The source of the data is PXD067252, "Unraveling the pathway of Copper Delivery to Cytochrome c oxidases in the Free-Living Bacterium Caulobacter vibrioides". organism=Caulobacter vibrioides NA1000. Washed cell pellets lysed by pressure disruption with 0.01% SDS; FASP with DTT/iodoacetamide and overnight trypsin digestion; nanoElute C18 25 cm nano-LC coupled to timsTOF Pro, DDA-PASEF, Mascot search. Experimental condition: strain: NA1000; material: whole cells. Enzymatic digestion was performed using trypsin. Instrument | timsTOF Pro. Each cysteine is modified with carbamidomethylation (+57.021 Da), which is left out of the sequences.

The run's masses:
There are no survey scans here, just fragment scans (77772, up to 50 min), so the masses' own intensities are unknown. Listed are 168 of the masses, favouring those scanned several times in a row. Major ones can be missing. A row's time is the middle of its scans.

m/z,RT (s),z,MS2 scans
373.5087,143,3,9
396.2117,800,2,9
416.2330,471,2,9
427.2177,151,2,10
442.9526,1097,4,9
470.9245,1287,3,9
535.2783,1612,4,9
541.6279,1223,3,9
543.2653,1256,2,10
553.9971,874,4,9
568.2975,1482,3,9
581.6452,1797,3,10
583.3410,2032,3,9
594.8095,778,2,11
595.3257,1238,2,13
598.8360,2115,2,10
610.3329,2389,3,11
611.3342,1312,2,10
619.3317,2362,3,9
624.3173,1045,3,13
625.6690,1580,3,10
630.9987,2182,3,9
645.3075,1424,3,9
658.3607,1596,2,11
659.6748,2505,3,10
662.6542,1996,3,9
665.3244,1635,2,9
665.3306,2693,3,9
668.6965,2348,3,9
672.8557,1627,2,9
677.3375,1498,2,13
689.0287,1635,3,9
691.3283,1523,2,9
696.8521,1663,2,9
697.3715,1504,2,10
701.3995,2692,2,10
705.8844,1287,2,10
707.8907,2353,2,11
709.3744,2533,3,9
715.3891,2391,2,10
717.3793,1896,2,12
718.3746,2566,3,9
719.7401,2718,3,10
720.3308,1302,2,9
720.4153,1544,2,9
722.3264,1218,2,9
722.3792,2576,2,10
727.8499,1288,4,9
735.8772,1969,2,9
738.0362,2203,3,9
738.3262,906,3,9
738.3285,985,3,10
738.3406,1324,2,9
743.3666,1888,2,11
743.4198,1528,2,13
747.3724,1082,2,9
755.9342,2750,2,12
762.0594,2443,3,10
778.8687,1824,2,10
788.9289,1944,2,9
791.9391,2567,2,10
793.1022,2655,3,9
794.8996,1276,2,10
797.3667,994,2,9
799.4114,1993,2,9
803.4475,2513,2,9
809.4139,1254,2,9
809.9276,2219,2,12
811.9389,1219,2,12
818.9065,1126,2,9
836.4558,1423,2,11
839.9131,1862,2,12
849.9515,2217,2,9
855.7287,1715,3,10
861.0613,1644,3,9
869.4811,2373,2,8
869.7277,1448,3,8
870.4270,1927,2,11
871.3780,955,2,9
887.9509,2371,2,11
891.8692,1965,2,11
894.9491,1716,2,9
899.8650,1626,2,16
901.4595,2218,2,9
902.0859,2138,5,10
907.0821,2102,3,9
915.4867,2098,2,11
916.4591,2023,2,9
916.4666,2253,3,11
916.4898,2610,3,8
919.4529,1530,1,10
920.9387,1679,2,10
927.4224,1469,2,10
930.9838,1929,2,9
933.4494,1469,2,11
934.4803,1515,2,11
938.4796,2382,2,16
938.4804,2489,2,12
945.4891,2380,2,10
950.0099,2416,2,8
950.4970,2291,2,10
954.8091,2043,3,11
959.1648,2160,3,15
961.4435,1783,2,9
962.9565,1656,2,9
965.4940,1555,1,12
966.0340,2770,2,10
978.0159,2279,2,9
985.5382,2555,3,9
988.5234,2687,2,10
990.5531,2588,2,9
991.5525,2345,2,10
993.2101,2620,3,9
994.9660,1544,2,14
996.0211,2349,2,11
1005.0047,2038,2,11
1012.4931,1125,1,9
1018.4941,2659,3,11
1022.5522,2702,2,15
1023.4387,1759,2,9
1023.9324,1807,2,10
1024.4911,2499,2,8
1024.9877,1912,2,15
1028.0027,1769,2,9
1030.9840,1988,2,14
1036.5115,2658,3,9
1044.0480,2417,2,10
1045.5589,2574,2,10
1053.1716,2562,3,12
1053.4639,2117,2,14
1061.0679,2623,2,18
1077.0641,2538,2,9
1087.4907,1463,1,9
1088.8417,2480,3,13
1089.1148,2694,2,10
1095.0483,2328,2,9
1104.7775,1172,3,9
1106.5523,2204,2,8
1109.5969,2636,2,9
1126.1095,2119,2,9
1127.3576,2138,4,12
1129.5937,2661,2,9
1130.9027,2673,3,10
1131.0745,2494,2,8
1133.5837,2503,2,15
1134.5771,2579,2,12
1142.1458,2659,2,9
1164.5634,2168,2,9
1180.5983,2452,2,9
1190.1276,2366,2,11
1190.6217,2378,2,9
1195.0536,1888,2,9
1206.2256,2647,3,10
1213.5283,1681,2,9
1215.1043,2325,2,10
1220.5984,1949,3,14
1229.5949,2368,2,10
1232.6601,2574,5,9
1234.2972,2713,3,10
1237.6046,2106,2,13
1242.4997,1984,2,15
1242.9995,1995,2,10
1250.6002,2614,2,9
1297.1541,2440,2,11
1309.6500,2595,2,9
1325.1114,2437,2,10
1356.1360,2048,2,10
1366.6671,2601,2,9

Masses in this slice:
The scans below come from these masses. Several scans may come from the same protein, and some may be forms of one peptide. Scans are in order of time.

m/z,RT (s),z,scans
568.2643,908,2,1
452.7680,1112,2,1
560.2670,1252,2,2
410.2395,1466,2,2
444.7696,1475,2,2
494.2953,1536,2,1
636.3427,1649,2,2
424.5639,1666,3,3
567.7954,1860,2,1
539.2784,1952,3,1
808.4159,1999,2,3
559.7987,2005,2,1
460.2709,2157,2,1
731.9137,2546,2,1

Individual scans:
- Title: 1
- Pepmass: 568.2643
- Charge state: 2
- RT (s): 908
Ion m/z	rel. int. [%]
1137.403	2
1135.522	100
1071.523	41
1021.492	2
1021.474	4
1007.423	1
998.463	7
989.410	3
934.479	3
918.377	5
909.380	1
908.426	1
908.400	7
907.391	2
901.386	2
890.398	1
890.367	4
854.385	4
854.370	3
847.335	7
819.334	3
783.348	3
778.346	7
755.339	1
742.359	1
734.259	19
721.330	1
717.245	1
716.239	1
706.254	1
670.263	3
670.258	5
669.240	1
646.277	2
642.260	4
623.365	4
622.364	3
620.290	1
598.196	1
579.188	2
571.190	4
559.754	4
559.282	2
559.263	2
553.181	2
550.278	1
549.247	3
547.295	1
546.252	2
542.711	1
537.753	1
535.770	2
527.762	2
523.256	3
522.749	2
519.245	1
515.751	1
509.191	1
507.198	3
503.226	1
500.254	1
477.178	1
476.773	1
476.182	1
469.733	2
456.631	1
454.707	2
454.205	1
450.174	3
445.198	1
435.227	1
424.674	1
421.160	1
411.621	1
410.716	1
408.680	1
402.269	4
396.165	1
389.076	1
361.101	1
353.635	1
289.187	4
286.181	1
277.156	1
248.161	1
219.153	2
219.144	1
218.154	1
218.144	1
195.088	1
What each peak is: y2 at 218.154 | y3 at 289.187 | y4 at 402.269 | y6 at 622.364 | y10 at 998.463 | b2 at 195.088 | b6 at 571.190 | b7 at 734.259 | b8 at 847.335 | b9 at 918.377 | b10 at 989.410 | b5-CH4SO at 450.174 | b6-CH4SO at 507.198 | b6-H2O at 553.181 | b7-CH4SO at 670.258 | b7-H2O at 716.239 | b9-CH4SO at 854.385 | parent-H2O 2+ at 559.263 | parent-NH3 2+ at 559.754 | parent at 1135.522
Leading candidate: HGGM[+15.9949]DGYIAAK
Estimated confidence: high, 99%

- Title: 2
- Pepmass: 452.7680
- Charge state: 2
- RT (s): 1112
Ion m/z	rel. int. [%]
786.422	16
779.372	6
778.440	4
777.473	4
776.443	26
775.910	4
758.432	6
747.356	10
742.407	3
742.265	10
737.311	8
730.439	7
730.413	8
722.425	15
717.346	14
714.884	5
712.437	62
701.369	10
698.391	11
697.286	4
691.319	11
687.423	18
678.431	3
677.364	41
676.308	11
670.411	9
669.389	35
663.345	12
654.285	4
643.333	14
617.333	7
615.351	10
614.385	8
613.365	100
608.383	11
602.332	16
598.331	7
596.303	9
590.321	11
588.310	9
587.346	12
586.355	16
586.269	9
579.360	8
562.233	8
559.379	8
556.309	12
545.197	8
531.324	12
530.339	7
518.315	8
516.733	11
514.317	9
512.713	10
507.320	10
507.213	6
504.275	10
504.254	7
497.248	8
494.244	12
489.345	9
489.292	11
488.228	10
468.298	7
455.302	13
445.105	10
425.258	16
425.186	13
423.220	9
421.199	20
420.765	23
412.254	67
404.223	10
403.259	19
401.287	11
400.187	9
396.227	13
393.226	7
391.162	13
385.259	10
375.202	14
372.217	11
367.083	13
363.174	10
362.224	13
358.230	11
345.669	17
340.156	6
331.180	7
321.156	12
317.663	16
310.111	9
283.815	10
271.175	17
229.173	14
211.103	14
What each peak is: y3 at 401.287 | y4 at 530.339 | y5 at 677.364 | y6 at 776.443 | b3 at 375.202 | b4 at 504.254 | b5 at 617.333 | b6 at 730.413 | y2-NH3 at 271.175 | y5-CH4SO at 613.365 | y6-CH4SO at 712.437 | y6-H2O at 758.432 | parent-CH4SO 2+ at 420.765
Leading candidate: KVM[+15.9949]EILR
Estimated confidence: fairly high, 90%

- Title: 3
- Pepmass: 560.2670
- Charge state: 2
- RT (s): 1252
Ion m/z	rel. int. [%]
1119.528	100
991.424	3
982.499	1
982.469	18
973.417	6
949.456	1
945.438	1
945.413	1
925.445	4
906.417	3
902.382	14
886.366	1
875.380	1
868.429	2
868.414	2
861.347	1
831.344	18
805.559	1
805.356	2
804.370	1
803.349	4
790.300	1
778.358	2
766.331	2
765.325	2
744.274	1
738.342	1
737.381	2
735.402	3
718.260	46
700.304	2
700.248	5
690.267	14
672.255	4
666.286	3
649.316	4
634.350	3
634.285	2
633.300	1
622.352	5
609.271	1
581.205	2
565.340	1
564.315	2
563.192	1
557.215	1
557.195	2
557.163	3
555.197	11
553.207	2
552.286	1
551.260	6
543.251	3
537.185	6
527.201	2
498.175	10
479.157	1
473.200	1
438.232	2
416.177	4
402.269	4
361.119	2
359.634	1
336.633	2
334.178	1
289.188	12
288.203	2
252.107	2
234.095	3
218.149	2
Against scan 1, this peptide measures about 15.99 Da lighter. Recurring here: scan 1's y2, y3, y4 and y6. Moved by the same mass: that scan's b6 to 555.197, b7 to 718.260, b8 to 831.344, b9 to 902.382, b10 to 973.417.
What each peak is: y2 at 218.149 | y3 at 289.188 | y4 at 402.269 | y5 at 565.340 | y6 at 622.352 | y7 at 737.381 | y8 at 868.429 | y9 at 925.445 | y10 at 982.469 | b3 at 252.107 | b5 at 498.175 | b6 at 555.197 | b7 at 718.260 | b7 2+ at 359.634 | b8 at 831.344 | b8 2+ at 416.177 | b9 at 902.382 | b10 at 973.417 | b3-H2O at 234.095 | b6-H2O at 537.185 | b7-H2O at 700.248 | a6 at 527.201 | a7 at 690.267 | a8 at 803.349 | parent-H2O 2+ at 551.260 | parent at 1119.528 | int. GYI at 334.178 | int. GGMD at 361.119
Leading candidate: HGGMDGYIAAK
Estimated confidence: high, 99%

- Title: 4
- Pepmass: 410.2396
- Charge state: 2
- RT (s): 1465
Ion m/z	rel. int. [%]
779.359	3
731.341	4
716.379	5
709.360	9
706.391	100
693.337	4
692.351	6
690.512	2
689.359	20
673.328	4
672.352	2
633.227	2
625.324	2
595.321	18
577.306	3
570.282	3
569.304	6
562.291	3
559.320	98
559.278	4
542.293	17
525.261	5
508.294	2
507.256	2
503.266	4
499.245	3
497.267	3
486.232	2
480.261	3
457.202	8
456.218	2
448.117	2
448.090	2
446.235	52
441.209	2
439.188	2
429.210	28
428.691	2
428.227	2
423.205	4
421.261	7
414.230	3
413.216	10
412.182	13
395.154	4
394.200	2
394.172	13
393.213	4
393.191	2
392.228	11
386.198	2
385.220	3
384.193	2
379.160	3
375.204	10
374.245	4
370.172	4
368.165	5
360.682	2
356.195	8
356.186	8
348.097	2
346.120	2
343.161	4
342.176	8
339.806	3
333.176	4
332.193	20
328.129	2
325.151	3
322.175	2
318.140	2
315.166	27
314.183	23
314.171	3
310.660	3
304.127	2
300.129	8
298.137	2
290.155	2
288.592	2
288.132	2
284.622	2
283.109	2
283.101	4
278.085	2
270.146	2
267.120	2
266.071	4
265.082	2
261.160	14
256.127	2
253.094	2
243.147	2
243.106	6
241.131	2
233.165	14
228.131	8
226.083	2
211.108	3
What each peak is: y3 at 332.193 | y4 at 446.235 | y5 at 559.320 | y6 at 706.391 | b2 at 261.160 | b3 at 374.245 | y3-H2O at 314.183 | y3-NH3 at 315.166 | y4-H2O at 428.227 | y4-NH3 at 429.210 | y5-NH3 at 542.293 | y6-NH3 at 689.359 | b2-H2O at 243.147 | a2 at 233.165 | int. NQ at 243.106 | int. NQG at 300.129 | int. LNQ at 356.195 | int. FLN at 375.204 | int. LNQG at 413.216
Leading candidate: IFLNQGK
Estimated confidence: high, 98%

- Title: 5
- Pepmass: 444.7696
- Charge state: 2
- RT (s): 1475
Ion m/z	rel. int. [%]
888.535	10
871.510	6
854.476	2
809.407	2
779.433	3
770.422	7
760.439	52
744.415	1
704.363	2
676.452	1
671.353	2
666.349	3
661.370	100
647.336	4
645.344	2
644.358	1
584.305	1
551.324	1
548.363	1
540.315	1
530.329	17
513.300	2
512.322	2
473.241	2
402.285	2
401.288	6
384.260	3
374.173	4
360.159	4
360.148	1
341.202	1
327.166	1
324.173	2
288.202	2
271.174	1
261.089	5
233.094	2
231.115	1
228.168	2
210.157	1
Compared with scan 2, the neutral mass is about 16.00 Da lighter. The peaks in common include that scan's y3 and y4. Moved by the same mass: scan 2's y5 to 661.370, y6 to 760.439.
What each peak is: y2 at 288.202 | y3 at 401.288 | y4 at 530.329 | y5 at 661.370 | y6 at 760.439 | b2 at 228.168 | y2-NH3 at 271.174 | y3-NH3 at 384.260 | y4-H2O at 512.322 | y4-NH3 at 513.300 | b2-H2O at 210.157 | b3-H2O at 341.202 | b5-NH3 at 584.305 | parent at 888.535 | int. VM at 231.115 | int. ME-CO at 233.094 | int. ME at 261.089 | int. VME at 360.159 | int. MEI at 374.173 | int. VMEI at 473.241
Leading candidate: KVMEILR
Estimated confidence: high, 99%

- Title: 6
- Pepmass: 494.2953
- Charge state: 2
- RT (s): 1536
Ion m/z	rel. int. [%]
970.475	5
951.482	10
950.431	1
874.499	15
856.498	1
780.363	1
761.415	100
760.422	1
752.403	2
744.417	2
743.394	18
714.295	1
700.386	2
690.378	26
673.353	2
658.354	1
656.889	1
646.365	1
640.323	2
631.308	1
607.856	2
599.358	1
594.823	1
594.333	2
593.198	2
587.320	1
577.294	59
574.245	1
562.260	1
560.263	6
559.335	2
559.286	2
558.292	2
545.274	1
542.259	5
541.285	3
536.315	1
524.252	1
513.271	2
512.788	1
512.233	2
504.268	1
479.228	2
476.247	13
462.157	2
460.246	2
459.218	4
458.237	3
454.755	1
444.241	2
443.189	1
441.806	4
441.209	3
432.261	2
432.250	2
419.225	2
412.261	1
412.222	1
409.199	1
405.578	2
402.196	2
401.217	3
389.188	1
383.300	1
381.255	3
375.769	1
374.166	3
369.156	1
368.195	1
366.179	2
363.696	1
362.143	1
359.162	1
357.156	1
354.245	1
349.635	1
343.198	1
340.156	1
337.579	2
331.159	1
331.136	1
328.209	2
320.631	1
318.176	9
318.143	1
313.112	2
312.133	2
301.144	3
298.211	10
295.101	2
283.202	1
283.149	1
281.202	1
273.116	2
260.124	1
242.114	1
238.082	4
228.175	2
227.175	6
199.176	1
What each peak is: y3 at 318.176 | y4 at 419.225 | y5 at 476.247 | y6 at 577.294 | y7 at 690.378 | y8 at 761.415 | y9 at 874.499 | b2 at 227.175 | b3 at 298.211 | y4-H2O at 401.217 | y4-NH3 at 402.196 | y5-H2O at 458.237 | y5-NH3 at 459.218 | y6-H2O at 559.286 | y6-NH3 at 560.263 | y7-NH3 at 673.353 | int. TGT-H2O at 242.114 | int. TGT at 260.124 | int. AITG at 343.198 | int. TGTN at 374.166
Leading candidate: IIAITGTNGK
Estimated confidence: high, 99%

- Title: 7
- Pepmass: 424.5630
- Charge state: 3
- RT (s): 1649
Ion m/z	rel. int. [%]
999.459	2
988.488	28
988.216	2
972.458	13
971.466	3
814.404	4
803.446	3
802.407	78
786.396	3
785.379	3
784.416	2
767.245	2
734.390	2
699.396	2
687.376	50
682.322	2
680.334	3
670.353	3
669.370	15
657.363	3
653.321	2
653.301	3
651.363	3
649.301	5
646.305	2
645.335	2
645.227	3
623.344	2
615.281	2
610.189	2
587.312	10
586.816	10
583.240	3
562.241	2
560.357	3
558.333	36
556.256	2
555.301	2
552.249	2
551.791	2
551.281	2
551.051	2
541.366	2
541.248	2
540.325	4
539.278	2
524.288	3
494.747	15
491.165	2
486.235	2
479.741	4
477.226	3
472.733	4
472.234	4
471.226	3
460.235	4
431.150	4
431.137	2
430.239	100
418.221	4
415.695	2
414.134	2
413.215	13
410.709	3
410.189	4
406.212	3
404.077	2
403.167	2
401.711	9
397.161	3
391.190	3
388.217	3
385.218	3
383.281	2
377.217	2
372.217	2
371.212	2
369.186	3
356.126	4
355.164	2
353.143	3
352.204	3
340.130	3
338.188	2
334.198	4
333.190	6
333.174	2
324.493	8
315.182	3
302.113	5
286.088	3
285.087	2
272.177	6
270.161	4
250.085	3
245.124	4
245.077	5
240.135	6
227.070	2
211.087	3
What each peak is: y3 at 333.190 | y4 at 430.239 | y5 at 558.333 | y6 at 687.376 | y7 at 802.407 | y7 2+ at 401.711 | y8 at 988.488 | y8 2+ at 494.747 | y9 2+ at 551.281 | y10 2+ at 586.816 | y2-NH3 at 245.124 | y3-H2O at 315.182 | y4-NH3 at 413.215 | y5-H2O at 540.325 | y6-H2O at 669.370 | y6-NH3 at 670.353 | y7-NH3 at 785.379 | y8-NH3 at 971.466 | y8-NH3 2+ at 486.235 | int. DE at 245.077 | int. WD at 302.113
Leading candidate: VALWDEKPASR
Estimated confidence: high, 99%

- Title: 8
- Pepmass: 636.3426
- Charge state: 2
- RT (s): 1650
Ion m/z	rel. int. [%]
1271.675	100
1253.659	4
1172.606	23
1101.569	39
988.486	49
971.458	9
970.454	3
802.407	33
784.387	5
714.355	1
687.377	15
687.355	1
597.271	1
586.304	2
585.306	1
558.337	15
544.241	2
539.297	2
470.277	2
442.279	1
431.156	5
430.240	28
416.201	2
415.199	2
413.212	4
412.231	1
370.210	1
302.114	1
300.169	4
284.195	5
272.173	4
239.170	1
The same neutral mass as scan 7, at another charge and at about the same time. Recurring here: scan 7's y4, y5, y6, y7 and y8.
What each peak is: y4 at 430.240 | y5 at 558.337 | y6 at 687.377 | y7 at 802.407 | y8 at 988.486 | y9 at 1101.569 | y10 at 1172.606 | b3 at 284.195 | b4 at 470.277 | b5 at 585.306 | y4-H2O at 412.231 | y4-NH3 at 413.212 | y8-NH3 at 971.458 | a4 at 442.279 | parent at 1271.675 | int. LW at 300.169 | int. WD at 302.114 | int. LWD at 415.199 | int. WDE at 431.156 | int. LWDE at 544.241
Leading candidate: VALWDEKPASR
Estimated confidence: high, 99%

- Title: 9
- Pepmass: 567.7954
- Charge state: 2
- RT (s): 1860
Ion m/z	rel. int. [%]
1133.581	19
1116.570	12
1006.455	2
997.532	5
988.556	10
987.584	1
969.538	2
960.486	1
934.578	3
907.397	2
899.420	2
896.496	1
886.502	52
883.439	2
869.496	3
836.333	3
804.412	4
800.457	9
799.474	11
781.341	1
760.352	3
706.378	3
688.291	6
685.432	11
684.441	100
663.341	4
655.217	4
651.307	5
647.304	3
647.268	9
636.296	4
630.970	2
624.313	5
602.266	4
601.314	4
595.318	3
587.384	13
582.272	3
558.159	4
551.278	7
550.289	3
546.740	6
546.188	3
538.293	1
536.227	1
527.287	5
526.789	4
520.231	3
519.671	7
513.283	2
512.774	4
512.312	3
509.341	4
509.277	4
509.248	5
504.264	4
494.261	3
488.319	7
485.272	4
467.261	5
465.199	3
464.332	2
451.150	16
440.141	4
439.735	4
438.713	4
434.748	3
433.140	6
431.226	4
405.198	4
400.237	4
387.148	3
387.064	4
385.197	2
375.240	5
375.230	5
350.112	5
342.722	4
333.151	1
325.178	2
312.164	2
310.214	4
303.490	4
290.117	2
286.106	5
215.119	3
What each peak is: y3 at 375.230 | y4 at 488.319 | y5 at 587.384 | y6 at 684.441 | y6 2+ at 342.722 | y7 at 799.474 | y7 2+ at 400.237 | y8 at 886.502 | b4 at 451.150 | b6 at 647.268 | b7 at 760.352 | b9 at 960.486 | y8-H2O 2+ at 434.748 | y9-H2O at 969.538 | y9-H2O 2+ at 485.272 | b4-CH4SO at 387.148 | b4-H2O at 433.140 | int. PVL at 310.214
Leading candidate: M[+15.9949]TSDPVLSIR
Estimated confidence: high, 99%

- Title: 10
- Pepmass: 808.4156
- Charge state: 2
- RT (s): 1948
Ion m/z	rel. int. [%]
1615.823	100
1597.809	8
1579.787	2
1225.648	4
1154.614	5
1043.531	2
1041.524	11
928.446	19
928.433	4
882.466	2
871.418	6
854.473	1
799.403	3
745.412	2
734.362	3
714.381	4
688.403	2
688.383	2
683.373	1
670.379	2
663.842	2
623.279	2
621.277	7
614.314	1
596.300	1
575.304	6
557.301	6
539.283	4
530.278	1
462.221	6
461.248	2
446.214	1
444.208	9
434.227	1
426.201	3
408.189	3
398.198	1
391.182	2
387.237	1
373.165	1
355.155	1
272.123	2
What each peak is: y5 at 461.248 | y6 at 621.277 | y7 at 734.362 | y8 at 871.418 | y9 at 928.446 | y10 at 1041.524 | y11 at 1154.614 | y12 at 1225.648 | y13 2+ at 663.842 | y14 2+ at 714.381 | b4 at 391.182 | b5 at 462.221 | b6 at 575.304 | b7 at 688.383 | b8 at 745.412 | b9 at 882.466 | b3-H2O at 272.123 | b4-H2O at 373.165 | b5-H2O at 444.208 | b6-H2O at 557.301 | b7-H2O at 670.379 | a5 at 434.227 | a9 at 854.473 | parent-H2O 2+ at 799.403 | parent at 1615.823
Leading candidate: STTTALIGHLCASAGR
Estimated confidence: high, 99%

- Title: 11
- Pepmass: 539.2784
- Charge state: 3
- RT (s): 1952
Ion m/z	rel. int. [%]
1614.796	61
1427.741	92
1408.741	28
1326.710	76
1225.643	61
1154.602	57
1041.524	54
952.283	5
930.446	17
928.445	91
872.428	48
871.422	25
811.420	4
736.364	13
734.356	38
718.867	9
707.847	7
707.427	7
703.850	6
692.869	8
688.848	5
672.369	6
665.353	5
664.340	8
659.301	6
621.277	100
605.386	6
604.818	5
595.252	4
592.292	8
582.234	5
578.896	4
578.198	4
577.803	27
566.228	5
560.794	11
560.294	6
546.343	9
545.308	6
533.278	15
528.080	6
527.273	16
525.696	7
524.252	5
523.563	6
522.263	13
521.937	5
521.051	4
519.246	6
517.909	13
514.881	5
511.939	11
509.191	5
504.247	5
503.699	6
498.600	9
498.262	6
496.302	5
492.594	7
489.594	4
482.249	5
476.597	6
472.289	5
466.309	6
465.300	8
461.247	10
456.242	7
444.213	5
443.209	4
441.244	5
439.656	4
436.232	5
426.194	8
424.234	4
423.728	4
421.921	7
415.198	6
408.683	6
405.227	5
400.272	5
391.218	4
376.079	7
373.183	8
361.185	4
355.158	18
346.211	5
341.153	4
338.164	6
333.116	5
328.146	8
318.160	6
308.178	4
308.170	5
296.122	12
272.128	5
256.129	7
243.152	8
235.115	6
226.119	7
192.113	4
Same neutral mass as scan 10, at another charge and at about the same time. Shared peaks include scan 10's y5, y6, y7, y8, y9, y10, y11 and y12.
What each peak is: y5 at 461.247 | y6 at 621.277 | y7 at 734.356 | y8 at 871.422 | y9 at 928.445 | y10 at 1041.524 | y11 at 1154.602 | y11 2+ at 577.803 | y12 at 1225.643 | y13 at 1326.710 | y14 at 1427.741 | y4-NH3 at 373.183 | b3-H2O at 272.128 | b5-H2O at 444.213 | b12-H2O 2+ at 604.818 | parent-H2O 3+ at 533.278 | int. IGH at 308.170
Leading candidate: STTTALIGHLCASAGR
Estimated confidence: high, 99%

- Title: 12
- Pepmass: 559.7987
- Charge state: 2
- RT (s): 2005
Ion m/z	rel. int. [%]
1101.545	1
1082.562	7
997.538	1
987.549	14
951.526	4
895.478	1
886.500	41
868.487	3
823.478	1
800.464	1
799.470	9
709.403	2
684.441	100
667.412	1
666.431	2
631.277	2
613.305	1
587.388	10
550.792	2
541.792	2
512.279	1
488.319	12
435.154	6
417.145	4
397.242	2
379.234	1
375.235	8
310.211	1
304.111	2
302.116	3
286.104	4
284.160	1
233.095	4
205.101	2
Against scan 9, this peptide measures about 15.99 Da lighter. Recurring here: scan 9's y3, y4, y5, y6, y7 and y8. Shifted by that mass: that scan's b4 to 435.154, b6 to 631.277.
What each peak is: y3 at 375.235 | y4 at 488.319 | y5 at 587.388 | y6 at 684.441 | y7 at 799.470 | y8 at 886.500 | y9 at 987.549 | b2 at 233.095 | b4 at 435.154 | b6 at 631.277 | y6-H2O at 666.431 | y6-NH3 at 667.412 | y8-H2O at 868.487 | b3-H2O at 302.116 | b4-H2O at 417.145 | a2 at 205.101 | parent-H2O 2+ at 550.792 | int. PVL at 310.211 | int. PVLS at 397.242
Leading candidate: MTSDPVLSIR
Estimated confidence: high, 99%

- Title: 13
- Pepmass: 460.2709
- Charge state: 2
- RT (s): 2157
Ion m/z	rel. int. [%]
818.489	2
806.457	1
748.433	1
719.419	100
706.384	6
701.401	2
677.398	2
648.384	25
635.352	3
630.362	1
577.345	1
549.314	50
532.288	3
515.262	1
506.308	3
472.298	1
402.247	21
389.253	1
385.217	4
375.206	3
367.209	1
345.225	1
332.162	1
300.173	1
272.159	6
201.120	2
What each peak is: y3 at 345.225 | y4 at 402.247 | y5 at 549.314 | y6 at 648.384 | y7 at 719.419 | y8 at 818.489 | b2 at 201.120 | b3 at 272.159 | y4-NH3 at 385.217 | y5-NH3 at 532.288 | int. AVFG at 375.206
Leading candidate: TVAVFGLGR
Estimated confidence: high, 99%

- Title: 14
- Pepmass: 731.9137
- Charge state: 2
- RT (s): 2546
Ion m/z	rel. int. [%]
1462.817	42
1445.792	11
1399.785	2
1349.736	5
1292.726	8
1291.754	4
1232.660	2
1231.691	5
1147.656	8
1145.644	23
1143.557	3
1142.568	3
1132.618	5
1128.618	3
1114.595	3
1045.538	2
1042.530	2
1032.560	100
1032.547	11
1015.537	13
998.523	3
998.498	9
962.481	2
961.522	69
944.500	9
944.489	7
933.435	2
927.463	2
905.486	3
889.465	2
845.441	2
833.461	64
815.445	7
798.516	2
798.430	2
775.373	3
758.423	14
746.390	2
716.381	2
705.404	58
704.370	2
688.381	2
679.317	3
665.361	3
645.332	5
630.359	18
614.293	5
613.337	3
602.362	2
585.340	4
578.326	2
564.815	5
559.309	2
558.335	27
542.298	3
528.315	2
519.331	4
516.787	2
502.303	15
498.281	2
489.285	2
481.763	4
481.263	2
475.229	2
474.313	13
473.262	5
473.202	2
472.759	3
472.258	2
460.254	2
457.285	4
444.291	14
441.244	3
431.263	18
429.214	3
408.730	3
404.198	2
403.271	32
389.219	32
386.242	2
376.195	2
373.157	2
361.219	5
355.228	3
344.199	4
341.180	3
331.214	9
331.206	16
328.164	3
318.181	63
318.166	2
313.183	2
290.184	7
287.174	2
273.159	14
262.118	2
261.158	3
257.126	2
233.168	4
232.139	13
What each peak is: y2 at 232.139 | y3 at 331.206 | y4 at 444.291 | y5 at 558.335 | y6 at 705.404 | y7 at 833.461 | y8 at 961.522 | y8 2+ at 481.263 | y9 at 1032.560 | y9 2+ at 516.787 | y10 at 1145.644 | y11 at 1292.726 | y12 at 1349.736 | b3 at 318.181 | b4 at 431.263 | b5 at 502.303 | b6 at 630.359 | b7 at 758.423 | b8 at 905.486 | b10 at 1132.618 | b11 at 1231.691 | y6-NH3 at 688.381 | y8-NH3 at 944.500 | y8-NH3 2+ at 472.759 | y9-NH3 at 1015.537 | y10-NH3 at 1128.618 | y10-NH3 2+ at 564.815 | b6-NH3 at 613.337 | b10-H2O at 1114.595 | a3 at 290.184 | a4 at 403.271 | a6 at 602.362 | parent at 1462.817 | int. QQ at 257.126 | int. FI at 261.158 | int. FN at 262.118 | int. AQQ at 328.164 | int. GFIA at 389.219 | int. IAQQ at 441.244 | int. FIAQ at 460.254 | int. AQQF at 475.229
Leading candidate: IGFIAQQFNLVGR
Estimated confidence: high, 99%

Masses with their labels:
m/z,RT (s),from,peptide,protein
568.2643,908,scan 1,HGGM[+15.9949]DGYIAAK,murD
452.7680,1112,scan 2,KVM[+15.9949]EILR,phnC
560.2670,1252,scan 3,HGGMDGYIAAK,murD
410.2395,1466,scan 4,IFLNQGK,murD
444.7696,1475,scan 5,KVMEILR,phnC
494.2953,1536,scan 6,IIAITGTNGK,murD
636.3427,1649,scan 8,VALWDEKPASR,murD
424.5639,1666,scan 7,VALWDEKPASR,murD
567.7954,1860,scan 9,M[+15.9949]TSDPVLSIR,phnC
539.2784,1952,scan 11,STTTALIGHLCASAGR,murD
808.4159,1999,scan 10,STTTALIGHLCASAGR,murD
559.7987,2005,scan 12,MTSDPVLSIR,phnC
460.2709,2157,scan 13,TVAVFGLGR,murD
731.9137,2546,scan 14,IGFIAQQFNLVGR,phnC

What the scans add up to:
- Scans 1, 3, 4, 6, 7, 8, 10, 11 and 13: 6 peptides of UDP-N-acetylmuramoylalanine--D-glutamate ligase (murD, B8H096). These scans cover residues 11-19, 35-45, 118-143, 200-210 and 213-219 of its 471 residues.
- Scans 2, 5, 9, 12 and 14: 3 peptides of Phosphonates import ATP-binding protein PhnC (phnC, Q9AB70). These scans cover residues 1-10, 89-101 and 191-197 of its 264 residues.